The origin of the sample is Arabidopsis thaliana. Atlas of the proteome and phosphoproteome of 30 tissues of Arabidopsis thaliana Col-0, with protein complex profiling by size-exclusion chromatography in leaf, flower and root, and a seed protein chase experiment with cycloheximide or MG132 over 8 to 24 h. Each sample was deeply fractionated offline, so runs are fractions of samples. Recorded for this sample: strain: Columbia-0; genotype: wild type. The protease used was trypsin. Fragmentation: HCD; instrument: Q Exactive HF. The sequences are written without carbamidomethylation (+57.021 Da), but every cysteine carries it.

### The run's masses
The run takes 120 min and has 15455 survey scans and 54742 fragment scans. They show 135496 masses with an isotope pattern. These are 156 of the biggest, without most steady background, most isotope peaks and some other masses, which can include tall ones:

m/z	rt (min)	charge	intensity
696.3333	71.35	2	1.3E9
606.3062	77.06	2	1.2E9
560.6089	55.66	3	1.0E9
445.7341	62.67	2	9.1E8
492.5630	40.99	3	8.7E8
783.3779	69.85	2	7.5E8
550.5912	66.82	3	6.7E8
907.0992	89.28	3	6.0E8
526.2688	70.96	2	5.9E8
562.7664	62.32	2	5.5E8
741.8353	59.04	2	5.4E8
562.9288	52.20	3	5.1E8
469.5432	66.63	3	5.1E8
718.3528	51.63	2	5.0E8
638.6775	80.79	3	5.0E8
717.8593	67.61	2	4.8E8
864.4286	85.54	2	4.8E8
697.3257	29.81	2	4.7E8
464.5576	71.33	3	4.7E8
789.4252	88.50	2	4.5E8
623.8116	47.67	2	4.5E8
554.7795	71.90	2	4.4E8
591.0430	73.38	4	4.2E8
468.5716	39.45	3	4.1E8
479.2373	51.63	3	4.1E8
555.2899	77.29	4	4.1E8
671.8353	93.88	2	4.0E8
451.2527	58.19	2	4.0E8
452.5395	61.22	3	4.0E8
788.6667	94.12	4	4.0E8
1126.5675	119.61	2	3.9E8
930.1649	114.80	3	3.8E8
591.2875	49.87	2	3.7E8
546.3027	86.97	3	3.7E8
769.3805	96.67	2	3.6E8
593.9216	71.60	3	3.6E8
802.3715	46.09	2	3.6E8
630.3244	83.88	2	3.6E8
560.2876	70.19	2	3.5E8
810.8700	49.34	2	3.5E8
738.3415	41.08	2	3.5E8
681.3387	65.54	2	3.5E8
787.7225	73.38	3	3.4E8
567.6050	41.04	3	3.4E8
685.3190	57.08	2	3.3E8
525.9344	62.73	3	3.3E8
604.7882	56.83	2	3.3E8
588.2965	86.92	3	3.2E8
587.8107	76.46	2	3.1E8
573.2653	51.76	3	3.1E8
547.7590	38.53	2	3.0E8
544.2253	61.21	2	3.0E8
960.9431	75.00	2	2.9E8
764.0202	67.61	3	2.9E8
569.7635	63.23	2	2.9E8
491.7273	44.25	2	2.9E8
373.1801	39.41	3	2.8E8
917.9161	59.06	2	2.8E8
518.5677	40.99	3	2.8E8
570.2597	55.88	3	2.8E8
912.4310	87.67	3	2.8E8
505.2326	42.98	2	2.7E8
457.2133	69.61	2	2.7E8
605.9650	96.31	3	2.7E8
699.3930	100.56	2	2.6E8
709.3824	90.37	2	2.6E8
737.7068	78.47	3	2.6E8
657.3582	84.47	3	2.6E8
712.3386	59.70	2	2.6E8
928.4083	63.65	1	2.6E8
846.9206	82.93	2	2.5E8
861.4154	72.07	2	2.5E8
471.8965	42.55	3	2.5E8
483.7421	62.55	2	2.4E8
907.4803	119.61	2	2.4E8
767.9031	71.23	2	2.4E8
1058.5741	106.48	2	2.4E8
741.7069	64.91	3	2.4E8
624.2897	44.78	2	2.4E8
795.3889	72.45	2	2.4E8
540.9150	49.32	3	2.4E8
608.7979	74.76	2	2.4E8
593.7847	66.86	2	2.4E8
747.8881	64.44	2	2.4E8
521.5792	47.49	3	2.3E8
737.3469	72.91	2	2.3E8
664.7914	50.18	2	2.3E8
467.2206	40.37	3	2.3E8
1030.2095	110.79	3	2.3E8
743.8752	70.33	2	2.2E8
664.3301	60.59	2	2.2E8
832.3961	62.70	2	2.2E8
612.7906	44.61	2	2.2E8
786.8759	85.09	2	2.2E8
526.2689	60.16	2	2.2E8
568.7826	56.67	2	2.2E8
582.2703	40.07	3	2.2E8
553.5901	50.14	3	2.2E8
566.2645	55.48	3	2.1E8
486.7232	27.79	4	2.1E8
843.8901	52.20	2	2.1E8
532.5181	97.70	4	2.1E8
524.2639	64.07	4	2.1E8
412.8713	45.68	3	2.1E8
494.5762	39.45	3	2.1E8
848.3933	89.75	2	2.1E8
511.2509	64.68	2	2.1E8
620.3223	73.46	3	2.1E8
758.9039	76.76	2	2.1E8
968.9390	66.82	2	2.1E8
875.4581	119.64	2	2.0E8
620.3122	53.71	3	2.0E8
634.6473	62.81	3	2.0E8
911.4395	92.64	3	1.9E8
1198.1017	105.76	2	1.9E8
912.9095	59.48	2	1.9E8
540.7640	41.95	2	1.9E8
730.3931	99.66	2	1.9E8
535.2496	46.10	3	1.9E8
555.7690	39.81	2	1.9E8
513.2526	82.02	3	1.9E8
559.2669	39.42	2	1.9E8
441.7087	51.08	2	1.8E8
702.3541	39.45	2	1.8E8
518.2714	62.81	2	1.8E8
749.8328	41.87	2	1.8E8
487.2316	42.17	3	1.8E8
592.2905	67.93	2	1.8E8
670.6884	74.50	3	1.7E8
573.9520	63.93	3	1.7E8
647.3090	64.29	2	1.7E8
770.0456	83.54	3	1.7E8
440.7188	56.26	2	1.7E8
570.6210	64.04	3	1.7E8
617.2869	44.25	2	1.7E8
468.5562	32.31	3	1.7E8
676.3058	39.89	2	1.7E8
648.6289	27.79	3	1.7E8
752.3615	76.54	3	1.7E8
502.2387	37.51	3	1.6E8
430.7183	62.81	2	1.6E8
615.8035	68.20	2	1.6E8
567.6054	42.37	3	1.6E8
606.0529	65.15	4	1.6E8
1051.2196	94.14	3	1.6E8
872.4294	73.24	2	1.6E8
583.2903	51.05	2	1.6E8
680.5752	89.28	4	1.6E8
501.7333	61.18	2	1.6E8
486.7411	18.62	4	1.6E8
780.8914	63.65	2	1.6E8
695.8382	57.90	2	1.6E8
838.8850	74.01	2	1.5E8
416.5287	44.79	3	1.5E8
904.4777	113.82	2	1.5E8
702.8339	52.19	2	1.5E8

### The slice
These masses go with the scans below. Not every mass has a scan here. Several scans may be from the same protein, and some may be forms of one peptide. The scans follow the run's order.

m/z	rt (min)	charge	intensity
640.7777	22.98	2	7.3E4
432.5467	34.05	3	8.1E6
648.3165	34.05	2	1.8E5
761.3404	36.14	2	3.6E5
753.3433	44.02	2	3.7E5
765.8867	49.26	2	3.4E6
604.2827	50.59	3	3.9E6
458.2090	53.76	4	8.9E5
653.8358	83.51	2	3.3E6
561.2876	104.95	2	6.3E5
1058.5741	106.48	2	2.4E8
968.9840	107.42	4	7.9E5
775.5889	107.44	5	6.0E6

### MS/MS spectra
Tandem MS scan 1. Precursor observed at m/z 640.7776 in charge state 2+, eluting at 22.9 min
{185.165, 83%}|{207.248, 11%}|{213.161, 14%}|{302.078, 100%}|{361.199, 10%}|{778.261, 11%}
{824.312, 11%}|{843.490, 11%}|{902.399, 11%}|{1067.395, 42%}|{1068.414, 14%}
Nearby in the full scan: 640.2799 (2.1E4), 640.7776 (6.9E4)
Suggested sequence: LVENCTDEGDK at M+1 (uncertain, 60%)
Protein: ATP-dependent DNA helicase 2 subunit KU80 (KU80, Q9FQ09), if the peptide is right
Ions assigned: 185.17 (a2); 1067.40 (y9); 213.16 (b2); 824.31 (y7)

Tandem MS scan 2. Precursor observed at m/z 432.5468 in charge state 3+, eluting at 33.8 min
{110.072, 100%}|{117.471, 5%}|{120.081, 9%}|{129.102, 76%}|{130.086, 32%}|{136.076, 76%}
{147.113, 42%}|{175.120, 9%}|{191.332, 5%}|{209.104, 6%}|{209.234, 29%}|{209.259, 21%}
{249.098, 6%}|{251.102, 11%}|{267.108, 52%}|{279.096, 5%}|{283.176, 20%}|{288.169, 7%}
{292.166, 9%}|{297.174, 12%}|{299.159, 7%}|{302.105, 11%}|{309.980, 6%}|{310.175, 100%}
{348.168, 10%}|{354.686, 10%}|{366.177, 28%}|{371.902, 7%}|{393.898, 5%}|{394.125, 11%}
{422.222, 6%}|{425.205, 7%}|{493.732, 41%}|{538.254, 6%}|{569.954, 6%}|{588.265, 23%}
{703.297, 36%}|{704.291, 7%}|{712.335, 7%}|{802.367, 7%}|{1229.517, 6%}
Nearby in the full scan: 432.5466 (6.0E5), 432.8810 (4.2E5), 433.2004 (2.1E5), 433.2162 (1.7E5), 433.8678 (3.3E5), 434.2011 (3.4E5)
Suggested sequence: HEVKVDYDYK (secure, 99%)
Protein: ATP-dependent DNA helicase 2 subunit KU80 (KU80, Q9FQ09)
Ions assigned: 110.07 (H immonium); 310.18 (y2); 136.08 (Y immonium); 129.10 (y1-H2O); 267.11 (b2); 147.11 (y1); 493.73 (b8++); 703.30 (y5); 130.09 (y1-NH3); 366.18 (b3); 588.27 (y4); 297.17 (b5++); 394.13 (internal DYD); 251.10 (internal DY-CO); 348.17 (b3-H2O); 354.69 (b6++); 292.17 (y2-H2O); 425.21 (y3); 288.17 (b5-H2O++); 802.37 (y6); 249.10 (b2-H2O); 279.10 (internal DY)

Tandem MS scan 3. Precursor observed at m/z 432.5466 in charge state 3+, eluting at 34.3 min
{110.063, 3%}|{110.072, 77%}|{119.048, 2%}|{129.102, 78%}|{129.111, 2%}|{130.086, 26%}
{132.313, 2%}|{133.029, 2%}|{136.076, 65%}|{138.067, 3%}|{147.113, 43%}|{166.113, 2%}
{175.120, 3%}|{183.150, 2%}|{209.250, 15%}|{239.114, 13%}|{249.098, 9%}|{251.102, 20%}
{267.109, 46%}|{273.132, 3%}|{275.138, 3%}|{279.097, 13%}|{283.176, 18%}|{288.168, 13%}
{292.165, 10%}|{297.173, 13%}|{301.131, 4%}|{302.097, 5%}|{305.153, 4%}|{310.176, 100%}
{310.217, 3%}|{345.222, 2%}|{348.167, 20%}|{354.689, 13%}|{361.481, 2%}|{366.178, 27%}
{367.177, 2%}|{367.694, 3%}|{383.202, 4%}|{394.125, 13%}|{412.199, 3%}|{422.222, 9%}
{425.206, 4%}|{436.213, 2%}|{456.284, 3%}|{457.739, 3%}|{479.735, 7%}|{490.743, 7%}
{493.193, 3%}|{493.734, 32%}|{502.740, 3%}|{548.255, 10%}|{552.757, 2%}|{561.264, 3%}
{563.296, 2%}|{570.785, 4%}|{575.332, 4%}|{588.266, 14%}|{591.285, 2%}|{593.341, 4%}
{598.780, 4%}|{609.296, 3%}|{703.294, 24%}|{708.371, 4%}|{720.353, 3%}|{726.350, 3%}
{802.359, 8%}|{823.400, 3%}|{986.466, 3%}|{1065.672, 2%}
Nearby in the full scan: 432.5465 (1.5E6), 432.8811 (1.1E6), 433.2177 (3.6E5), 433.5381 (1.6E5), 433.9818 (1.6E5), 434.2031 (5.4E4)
The same precursor as scan 2. The peaks in common include scan 2's b6++, b8++, y1, y2, y3, y4, y5 and y6.
Suggested sequence: HEVKVDYDYK (secure, 99%)
Protein: ATP-dependent DNA helicase 2 subunit KU80 (KU80, Q9FQ09)
Ions assigned: 310.18 (y2); 129.10 (y1-H2O); 110.07 (H immonium); 136.08 (Y immonium); 267.11 (b2); 147.11 (y1); 493.73 (b8++); 366.18 (b3); 130.09 (y1-NH3); 703.29 (y5); 251.10 (internal DY-CO); 348.17 (b3-H2O); 588.27 (y4); 297.17 (b5++); 288.17 (b5-H2O++); 394.13 (internal DYD); 279.10 (internal DY); 354.69 (b6++); 239.11 (a2); 292.17 (y2-H2O); 249.10 (b2-H2O); 802.36 (y6); 708.37 (b6); 575.33 (b5-H2O); 425.21 (y3); 570.79 (y9-H2O++); 593.34 (b5); 986.47 (b8); 456.28 (internal EVKV); 493.19 (internal VDYD); 436.21 (b7++)

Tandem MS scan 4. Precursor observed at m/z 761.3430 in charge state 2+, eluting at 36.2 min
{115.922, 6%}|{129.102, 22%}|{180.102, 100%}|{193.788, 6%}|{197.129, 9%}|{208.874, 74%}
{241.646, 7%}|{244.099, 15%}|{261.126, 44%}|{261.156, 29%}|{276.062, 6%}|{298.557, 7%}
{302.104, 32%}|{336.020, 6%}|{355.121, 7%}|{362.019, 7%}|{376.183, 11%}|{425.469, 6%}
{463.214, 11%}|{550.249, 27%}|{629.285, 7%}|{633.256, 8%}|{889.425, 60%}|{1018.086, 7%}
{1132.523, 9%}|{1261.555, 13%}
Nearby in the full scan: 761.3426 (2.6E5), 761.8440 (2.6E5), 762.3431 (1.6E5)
Suggested sequence: LM(ox)EQDPELSSN(deam)NK (uncertain, 50%); else IM(ox)EQDPELSSN(deam)NK (uncertain, 50%)
Protein: ATP-dependent DNA helicase 2 subunit KU80 (KU80, Q9FQ09)
Ions assigned, assuming the first: 889.43 (y8); 261.13 (b2); 261.16 (y2); 550.25 (y5); 129.10 (y1-H2O); 1261.56 (y11); 376.18 (y3); 463.21 (y4); 197.13 (b2-CH4SO); 1132.52 (y10); 633.26 (b5)

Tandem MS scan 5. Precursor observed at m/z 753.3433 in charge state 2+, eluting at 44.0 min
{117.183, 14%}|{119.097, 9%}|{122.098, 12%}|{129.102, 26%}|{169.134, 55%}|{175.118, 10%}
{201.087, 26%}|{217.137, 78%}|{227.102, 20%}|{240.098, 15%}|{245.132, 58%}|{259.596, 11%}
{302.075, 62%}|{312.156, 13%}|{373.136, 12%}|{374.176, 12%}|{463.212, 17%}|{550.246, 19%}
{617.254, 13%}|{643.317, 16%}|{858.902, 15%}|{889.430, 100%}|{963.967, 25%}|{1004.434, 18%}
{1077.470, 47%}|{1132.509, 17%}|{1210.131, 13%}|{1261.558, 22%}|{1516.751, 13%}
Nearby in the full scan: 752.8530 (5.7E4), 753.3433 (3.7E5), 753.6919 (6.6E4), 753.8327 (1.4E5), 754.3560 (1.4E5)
Suggested sequence: LMEQDPELSSNN(deam)K (uncertain, 50%); else LMEQDPELSSN(deam)NK (outside chance, 25%); else IMEQDPELSSN(deam)NK (outside chance, 25%)
Protein: ATP-dependent DNA helicase 2 subunit KU80 (KU80, Q9FQ09)
Ions assigned, assuming the first: 889.43 (y8); 217.14 (a2); 245.13 (b2); 129.10 (y1-H2O); 1261.56 (y11); 227.10 (internal PE); 550.25 (y5); 1004.43 (y9); 1132.51 (y10); 463.21 (y4); 617.25 (b5); 373.14 (internal EQD); 374.18 (b3)

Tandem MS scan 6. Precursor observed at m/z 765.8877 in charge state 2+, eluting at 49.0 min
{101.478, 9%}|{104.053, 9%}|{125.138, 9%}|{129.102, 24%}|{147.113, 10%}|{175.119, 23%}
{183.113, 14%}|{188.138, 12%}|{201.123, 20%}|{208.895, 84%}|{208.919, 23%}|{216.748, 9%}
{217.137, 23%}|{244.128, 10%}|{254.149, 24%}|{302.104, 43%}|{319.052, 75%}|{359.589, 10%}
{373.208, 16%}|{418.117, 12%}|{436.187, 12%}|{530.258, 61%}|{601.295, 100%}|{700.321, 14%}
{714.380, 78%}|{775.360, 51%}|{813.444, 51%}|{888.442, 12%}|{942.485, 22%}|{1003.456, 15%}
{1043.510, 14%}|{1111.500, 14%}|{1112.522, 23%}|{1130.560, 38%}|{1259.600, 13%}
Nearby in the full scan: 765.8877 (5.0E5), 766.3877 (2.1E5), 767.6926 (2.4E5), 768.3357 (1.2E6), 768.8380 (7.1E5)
Suggested sequence: VTAESTEVIAPEER (secure, 99%)
Protein: ATP-dependent DNA helicase 2 subunit KU80 (KU80, Q9FQ09)
Ions assigned: 601.30 (y5); 714.38 (y6); 530.26 (y4); 813.44 (y7); 1130.56 (y10); 254.15 (b3-H2O); 175.12 (y1); 942.49 (y8); 201.12 (b2); 183.11 (b2-H2O); 700.32 (b7-H2O); 1259.60 (y11)

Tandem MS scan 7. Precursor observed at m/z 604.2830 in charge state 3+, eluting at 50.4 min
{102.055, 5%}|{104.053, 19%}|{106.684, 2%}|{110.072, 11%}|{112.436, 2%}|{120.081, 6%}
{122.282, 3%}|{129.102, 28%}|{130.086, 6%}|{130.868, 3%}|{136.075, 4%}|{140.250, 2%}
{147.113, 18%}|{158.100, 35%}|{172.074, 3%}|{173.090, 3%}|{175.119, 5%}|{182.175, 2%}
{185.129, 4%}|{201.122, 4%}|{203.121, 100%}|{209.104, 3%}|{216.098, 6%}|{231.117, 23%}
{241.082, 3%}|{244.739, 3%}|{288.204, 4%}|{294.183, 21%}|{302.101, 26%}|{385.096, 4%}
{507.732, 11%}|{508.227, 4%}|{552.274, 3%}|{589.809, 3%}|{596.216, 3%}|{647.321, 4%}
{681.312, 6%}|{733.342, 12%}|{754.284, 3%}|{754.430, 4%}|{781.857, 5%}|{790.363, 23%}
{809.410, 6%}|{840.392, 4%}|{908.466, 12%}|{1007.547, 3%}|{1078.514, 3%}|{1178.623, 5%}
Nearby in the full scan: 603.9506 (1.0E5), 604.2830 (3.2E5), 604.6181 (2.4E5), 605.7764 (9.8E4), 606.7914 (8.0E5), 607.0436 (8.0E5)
Suggested sequence: MVNGDDGNVVKEEEFK at M+1 (secure, 98%)
Protein: EF-hand domain-containing protein (AXX17_At4g44130, A0A178V2T0)
Ions assigned: 203.12 (a2); 129.10 (y1-H2O); 231.12 (b2); 790.36 (y14++); 294.18 (y2); 104.05 (M immonium); 147.11 (y1); 733.34 (y13++); 908.47 (y7); 809.41 (y6); 120.08 (F immonium); 130.09 (y1-NH3); 681.31 (y5); 1178.62 (y10); 102.06 (E immonium); 781.86 (y14-NH3++); 647.32 (y11++); 172.07 (internal NG); 1007.55 (y8); 589.81 (y10++); 552.27 (y4)

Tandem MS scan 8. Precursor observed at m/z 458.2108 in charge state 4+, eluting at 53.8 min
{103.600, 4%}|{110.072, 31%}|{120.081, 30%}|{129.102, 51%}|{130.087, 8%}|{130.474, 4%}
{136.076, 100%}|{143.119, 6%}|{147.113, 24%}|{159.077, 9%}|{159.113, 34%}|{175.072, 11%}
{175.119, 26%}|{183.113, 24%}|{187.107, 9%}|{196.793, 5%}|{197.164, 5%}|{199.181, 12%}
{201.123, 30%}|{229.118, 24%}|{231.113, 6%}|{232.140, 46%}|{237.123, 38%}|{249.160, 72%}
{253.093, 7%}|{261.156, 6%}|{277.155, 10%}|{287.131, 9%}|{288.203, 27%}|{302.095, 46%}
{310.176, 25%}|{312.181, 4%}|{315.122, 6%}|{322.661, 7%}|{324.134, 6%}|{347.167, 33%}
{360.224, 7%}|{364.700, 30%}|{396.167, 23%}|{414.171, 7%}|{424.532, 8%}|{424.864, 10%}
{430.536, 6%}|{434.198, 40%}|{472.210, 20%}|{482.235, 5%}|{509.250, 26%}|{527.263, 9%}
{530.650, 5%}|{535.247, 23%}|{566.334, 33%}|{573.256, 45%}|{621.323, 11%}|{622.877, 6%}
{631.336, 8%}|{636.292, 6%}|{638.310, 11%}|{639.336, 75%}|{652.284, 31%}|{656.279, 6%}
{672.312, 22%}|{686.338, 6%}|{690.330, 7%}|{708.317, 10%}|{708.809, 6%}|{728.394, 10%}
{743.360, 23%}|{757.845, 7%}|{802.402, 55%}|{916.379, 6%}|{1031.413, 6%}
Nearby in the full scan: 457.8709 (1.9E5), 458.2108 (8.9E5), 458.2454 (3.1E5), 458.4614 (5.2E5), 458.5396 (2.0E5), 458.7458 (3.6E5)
Suggested sequence: LDSVADHDSFGLTCHR (secure, 99%)
Protein: F-box/LRR-repeat protein 12 (FBL12, Q9SRR1)
Ions assigned: 573.26 (y4); 110.07 (H immonium); 201.12 (a2); 120.08 (F immonium); 175.12 (y1); 229.12 (b2); 743.36 (y6); 472.21 (y3); 708.32 (y12++); 287.13 (y4++); 757.85 (y13++); 686.34 (y5); 312.18 (y2)

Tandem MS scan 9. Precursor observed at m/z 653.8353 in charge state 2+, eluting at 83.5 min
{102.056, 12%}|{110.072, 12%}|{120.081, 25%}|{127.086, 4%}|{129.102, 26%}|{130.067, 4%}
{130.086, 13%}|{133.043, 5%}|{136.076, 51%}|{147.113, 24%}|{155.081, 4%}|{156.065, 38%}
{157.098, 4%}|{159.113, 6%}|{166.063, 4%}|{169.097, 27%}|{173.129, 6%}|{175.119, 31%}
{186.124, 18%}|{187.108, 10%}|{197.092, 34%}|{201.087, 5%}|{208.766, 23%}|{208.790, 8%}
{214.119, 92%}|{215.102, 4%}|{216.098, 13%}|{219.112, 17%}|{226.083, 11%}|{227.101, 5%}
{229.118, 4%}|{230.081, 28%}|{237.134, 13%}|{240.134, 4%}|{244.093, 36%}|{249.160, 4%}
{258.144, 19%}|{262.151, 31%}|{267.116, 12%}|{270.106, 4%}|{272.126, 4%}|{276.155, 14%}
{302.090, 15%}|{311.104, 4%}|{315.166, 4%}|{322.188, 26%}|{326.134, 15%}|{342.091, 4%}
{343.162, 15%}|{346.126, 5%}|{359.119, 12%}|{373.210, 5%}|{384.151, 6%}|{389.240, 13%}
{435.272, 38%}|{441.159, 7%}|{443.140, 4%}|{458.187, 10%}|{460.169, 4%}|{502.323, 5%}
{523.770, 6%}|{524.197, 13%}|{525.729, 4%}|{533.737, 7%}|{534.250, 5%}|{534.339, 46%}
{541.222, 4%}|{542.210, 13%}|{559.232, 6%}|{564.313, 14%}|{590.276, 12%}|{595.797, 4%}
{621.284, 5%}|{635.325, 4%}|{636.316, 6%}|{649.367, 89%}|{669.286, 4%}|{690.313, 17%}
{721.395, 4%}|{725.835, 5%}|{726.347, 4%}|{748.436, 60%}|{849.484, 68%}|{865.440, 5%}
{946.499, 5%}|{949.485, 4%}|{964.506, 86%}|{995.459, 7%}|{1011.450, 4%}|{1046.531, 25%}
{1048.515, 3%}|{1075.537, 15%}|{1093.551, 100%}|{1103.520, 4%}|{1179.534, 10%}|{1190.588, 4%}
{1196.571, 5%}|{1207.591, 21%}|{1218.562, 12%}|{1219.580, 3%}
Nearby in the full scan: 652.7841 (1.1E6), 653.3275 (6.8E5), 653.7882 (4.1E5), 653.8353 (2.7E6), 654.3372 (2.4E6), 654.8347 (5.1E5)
Suggested sequence: VNEDTVDVLFR (secure, 99%)
Protein: Uncharacterized protein F26K9_50 (F26K9_50, Q9LZK3)
Ions assigned: 1093.55 (y9); 214.12 (b2); 649.37 (y5); 964.51 (y8); 849.48 (y7); 748.44 (y6); 534.34 (y4); 435.27 (y3); 244.09 (internal NE); 197.09 (b2-NH3); 175.12 (y1); 322.19 (y2); 120.08 (F immonium); 1207.59 (y10); 186.12 (a2); 1075.54 (y9-H2O); 326.13 (b3-NH3); 343.16 (b3); 216.10 (internal NE-CO); 542.21 (b5-NH3); 359.12 (internal NED); 102.06 (E immonium); 226.08 (internal NE-H2O); 187.11 (internal VD-CO); 458.19 (b4); 441.16 (b4-NH3); 559.23 (b5); 346.13 (internal EDT); 946.50 (y8-H2O); 315.17 (a3); 541.22 (b5-H2O); 215.10 (internal VD); 460.17 (internal NEDT)

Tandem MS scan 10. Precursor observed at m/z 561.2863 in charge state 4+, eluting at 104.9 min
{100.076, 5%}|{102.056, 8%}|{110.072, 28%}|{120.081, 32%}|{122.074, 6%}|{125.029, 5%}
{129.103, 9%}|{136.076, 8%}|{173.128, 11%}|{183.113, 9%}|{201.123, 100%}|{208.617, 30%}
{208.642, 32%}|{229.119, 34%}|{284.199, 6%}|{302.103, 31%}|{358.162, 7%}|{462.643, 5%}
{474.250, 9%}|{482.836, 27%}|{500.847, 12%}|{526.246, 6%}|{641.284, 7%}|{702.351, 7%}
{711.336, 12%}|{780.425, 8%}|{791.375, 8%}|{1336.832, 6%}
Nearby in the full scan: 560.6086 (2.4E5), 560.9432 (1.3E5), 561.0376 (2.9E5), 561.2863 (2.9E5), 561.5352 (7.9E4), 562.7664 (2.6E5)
Suggested sequence: DLEVLLHSVMHLENHPMAR at M+1 (uncertain, 60%)
Protein: Uncharacterized protein F26K9_50 (F26K9_50, Q9LZK3), if the peptide is right
Ions assigned: 201.12 (a2); 229.12 (b2); 110.07 (H immonium); 711.34 (y12++); 474.25 (y4); 102.06 (E immonium); 702.35 (y12-H2O++); 358.16 (b3)

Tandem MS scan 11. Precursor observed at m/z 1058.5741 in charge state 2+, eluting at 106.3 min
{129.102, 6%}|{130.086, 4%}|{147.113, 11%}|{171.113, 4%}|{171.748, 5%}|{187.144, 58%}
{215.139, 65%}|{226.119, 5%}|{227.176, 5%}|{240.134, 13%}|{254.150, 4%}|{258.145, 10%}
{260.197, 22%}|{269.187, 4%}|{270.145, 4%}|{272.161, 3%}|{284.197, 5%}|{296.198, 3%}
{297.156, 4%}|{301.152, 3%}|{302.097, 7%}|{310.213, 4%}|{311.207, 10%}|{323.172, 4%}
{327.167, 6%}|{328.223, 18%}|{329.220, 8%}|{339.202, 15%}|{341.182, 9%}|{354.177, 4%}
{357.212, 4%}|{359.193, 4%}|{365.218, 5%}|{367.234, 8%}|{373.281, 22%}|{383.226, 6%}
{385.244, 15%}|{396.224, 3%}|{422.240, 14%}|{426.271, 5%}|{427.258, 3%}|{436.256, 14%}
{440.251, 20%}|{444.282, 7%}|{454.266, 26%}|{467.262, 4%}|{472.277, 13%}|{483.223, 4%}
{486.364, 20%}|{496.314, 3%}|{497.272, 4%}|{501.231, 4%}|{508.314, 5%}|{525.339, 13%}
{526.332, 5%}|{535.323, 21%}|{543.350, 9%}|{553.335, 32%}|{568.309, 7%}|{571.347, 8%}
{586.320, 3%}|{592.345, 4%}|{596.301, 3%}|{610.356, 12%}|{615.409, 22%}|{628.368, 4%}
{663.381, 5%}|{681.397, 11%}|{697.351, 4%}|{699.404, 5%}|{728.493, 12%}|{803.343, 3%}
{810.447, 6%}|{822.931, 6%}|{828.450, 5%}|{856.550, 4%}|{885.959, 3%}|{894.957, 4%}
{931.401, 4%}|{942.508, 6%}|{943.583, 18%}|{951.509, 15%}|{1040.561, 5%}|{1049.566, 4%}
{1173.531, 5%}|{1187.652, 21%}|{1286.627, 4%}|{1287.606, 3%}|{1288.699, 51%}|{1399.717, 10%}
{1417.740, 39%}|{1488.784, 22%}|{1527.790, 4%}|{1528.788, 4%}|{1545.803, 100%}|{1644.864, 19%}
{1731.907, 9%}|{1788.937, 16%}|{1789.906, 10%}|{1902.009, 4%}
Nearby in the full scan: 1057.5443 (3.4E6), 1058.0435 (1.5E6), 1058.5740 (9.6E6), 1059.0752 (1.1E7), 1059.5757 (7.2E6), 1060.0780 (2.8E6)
Suggested sequence: TILGSVGAETEDSQIELLLK (secure, 99%)
Protein: hypothetical protein (AT9943_LOCUS7855, A0A5S9X1S0)
Ions assigned: 1545.80 (y14); 215.14 (b2); 187.14 (a2); 1288.70 (y11); 1417.74 (y12); 553.34 (b6-H2O); 454.27 (b5-H2O); 373.28 (y3); 1488.78 (y13); 615.41 (y5); 260.20 (y2); 1187.65 (y10); 486.36 (y4); 1644.86 (y15); 328.22 (b3); 943.58 (y8); 1788.94 (y17); 385.24 (b4); 951.51 (y18++); 240.13 (internal LGS-H2O); 472.28 (b5); 728.49 (y6); 610.36 (b7-H2O); 681.40 (b8-H2O); 147.11 (y1); 258.15 (internal LGS); 543.35 (a6); 1731.91 (y16); 367.23 (b4-H2O); 571.35 (b6); 444.28 (a5); 822.93 (y15++); 129.10 (y1-H2O); 942.51 (y18-H2O++); 828.45 (b9); 227.18 (internal IL); 699.40 (b8); 284.20 (internal ILG); 1528.79 (y14-NH3); 171.11 (internal LG); 1527.79 (y14-H2O); 130.09 (y1-NH3); 357.21 (internal LGSV); 1902.01 (y18); 310.21 (b3-H2O); 856.55 (y7); 628.37 (b7); 1049.57 (prec-H2O++); 885.96 (y17-H2O++); 301.15 (internal GSVG)

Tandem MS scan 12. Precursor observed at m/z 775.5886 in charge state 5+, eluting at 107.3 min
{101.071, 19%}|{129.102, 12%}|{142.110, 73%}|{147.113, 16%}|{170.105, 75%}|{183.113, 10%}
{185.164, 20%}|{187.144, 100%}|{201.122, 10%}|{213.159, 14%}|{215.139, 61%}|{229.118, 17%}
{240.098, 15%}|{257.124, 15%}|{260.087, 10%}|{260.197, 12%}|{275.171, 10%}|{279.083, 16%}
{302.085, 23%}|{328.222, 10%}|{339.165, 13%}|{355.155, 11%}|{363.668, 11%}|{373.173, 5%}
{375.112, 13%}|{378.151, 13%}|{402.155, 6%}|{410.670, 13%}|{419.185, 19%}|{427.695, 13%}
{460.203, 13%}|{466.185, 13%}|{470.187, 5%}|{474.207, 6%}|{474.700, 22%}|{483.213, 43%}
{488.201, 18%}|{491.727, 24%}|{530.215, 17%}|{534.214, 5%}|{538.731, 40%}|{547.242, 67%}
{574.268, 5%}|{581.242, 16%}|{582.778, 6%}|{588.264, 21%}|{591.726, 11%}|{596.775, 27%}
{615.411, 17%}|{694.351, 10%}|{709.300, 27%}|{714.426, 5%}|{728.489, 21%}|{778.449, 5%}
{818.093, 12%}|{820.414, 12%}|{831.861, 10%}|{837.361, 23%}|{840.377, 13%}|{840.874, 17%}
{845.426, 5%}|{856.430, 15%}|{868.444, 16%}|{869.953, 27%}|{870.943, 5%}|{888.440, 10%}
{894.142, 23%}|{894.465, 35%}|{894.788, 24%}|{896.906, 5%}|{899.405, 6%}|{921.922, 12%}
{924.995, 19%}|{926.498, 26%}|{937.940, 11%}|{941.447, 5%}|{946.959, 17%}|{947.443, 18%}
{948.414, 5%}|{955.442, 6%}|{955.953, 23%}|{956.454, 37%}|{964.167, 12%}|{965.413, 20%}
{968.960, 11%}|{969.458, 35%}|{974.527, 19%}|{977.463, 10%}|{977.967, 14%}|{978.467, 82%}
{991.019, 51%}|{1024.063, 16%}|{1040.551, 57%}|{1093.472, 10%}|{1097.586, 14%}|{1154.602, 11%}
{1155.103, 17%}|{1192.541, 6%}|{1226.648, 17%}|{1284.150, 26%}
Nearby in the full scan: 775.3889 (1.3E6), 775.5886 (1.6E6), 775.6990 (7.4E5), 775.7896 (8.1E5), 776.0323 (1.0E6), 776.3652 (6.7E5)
Suggested sequence: SNNHQQQQQVLDGSDIVELVENEKVFDKFVEQK at M+2 (secure, 99%)
Protein: EF-hand domain-containing protein (AXX17_At4g44130, A0A178V2T0)
Ions assigned: 547.24 (b9++); 1040.55 (y8); 991.02 (y16++); 483.21 (b8++); 538.73 (b9-NH3++); 869.95 (y14++); 709.30 (b6); 596.78 (b10++); 926.50 (y15++); 1284.15 (y22++); 894.14 (y23+++); 837.36 (b7); 474.70 (b8-NH3++); 588.26 (b10-NH3++); 965.41 (b8); 101.07 (Q immonium); 419.19 (b7++); 1155.10 (y19++ 13C); 1226.65 (y21++); 840.87 (b15++ 13C); 147.11 (y1); 581.24 (b5); 856.43 (y22+++); 375.11 (internal DGSD); 840.38 (b15++); 410.67 (b7-NH3++); 820.41 (y13++); 129.10 (y1-H2O); 818.09 (y21+++); 355.16 (b6++); 937.94 (b17-NH3++); 1154.60 (y19++); 275.17 (y2); 831.86 (b15-NH3++); 1093.47 (b9); 260.09 (internal DGS); 474.21 (b8-H2O++); 1192.54 (b10); 778.45 (y6); 896.91 (b16++); 373.17 (internal LDGS)

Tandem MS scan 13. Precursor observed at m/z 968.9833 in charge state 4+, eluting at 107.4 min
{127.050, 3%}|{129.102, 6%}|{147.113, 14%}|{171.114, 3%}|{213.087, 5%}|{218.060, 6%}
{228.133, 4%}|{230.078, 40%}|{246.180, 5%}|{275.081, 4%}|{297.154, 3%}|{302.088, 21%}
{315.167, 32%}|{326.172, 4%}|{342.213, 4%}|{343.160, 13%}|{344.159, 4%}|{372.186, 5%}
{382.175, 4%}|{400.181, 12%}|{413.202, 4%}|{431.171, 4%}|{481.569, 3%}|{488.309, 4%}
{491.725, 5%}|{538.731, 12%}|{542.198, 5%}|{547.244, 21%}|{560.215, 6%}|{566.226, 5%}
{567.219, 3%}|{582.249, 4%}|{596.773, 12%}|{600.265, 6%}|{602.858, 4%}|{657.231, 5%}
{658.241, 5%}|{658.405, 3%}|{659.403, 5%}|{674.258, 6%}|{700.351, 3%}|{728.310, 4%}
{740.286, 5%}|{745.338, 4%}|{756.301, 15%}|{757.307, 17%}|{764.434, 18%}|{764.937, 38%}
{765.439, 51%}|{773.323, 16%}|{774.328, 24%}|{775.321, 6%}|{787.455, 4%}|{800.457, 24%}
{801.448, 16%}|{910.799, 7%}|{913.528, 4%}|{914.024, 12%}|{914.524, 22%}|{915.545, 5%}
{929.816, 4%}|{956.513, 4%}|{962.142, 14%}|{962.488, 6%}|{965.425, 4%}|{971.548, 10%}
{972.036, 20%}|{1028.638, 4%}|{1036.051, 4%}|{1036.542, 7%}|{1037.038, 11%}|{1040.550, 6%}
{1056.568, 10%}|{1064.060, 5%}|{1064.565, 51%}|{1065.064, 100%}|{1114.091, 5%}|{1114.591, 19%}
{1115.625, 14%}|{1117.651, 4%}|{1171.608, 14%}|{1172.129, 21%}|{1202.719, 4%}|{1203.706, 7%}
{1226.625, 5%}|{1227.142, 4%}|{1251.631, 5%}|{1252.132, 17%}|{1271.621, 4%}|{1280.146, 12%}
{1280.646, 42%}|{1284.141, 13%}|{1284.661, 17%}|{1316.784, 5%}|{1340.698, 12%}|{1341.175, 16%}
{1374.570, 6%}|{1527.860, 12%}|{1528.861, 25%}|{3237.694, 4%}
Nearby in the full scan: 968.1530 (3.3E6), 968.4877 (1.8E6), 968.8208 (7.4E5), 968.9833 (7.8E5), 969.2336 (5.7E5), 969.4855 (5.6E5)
Suggested sequence: SNNHQQQQQVLDGSDIVELVENEKVFDKFVEQK at M+1 (uncertain, 50%)
Protein: EF-hand domain-containing protein (AXX17_At4g44130, A0A178V2T0), if the peptide is right
Ions assigned: 547.24 (b9++); 147.11 (y1); 1284.14 (y22++); 1340.70 (y23++); 596.77 (b10++); 538.73 (b9-NH3++); 1040.55 (y8); 129.10 (y1-H2O); 1226.63 (y21++); 965.43 (b8)

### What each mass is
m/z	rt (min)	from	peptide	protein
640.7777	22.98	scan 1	LVENCTDEGDK at M+1 (uncertain)	KU80, if the peptide is right
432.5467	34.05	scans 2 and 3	HEVKVDYDYK	KU80
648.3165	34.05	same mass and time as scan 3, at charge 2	HEVKVDYDYK	KU80
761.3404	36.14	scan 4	LM(ox)EQDPELSSN(deam)NK (I or L uncertain)	KU80
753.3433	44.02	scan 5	LMEQDPELSSNN(deam)K (site uncertain)	KU80
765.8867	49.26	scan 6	VTAESTEVIAPEER	KU80
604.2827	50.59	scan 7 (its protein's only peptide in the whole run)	MVNGDDGNVVKEEEFK at M+1	EF-hand domain-containing protein (A0A178V2T0) (rests on one peptide)
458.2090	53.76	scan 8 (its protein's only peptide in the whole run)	LDSVADHDSFGLTCHR	FBL12 (rests on one peptide)
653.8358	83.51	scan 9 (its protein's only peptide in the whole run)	VNEDTVDVLFR	Uncharacterized protein F26K9_50 (Q9LZK3) (rests on one peptide)
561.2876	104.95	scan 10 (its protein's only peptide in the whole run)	DLEVLLHSVMHLENHPMAR at M+1 (uncertain)	Uncharacterized protein F26K9_50 (Q9LZK3), if the peptide is right (rests on one peptide)
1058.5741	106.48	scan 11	TILGSVGAETEDSQIELLLK	hypothetical protein (A0A5S9X1S0)
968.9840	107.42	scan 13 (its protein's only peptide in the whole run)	SNNHQQQQQVLDGSDIVELVENEKVFDKFVEQK at M+1 (uncertain)	EF-hand domain-containing protein (A0A178V2T0), if the peptide is right (rests on one peptide)
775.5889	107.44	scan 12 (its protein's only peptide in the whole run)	SNNHQQQQQVLDGSDIVELVENEKVFDKFVEQK at M+2	EF-hand domain-containing protein (A0A178V2T0) (rests on one peptide)

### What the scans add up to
- Scans 2, 3, 4, 5 and 6: 3 peptides of ATP-dependent DNA helicase 2 subunit KU80 (KU80, Q9FQ09). These scans cover residues 263-286 and 489-501 of its 680 residues. Scan 1 may belong here too.
- Scans 7 and 12: 2 peptides of EF-hand domain-containing protein (AXX17_At4g44130, A0A178V2T0). These scans cover residues 5-37 and 311-326 of its 375 residues. Scan 13 may belong here too.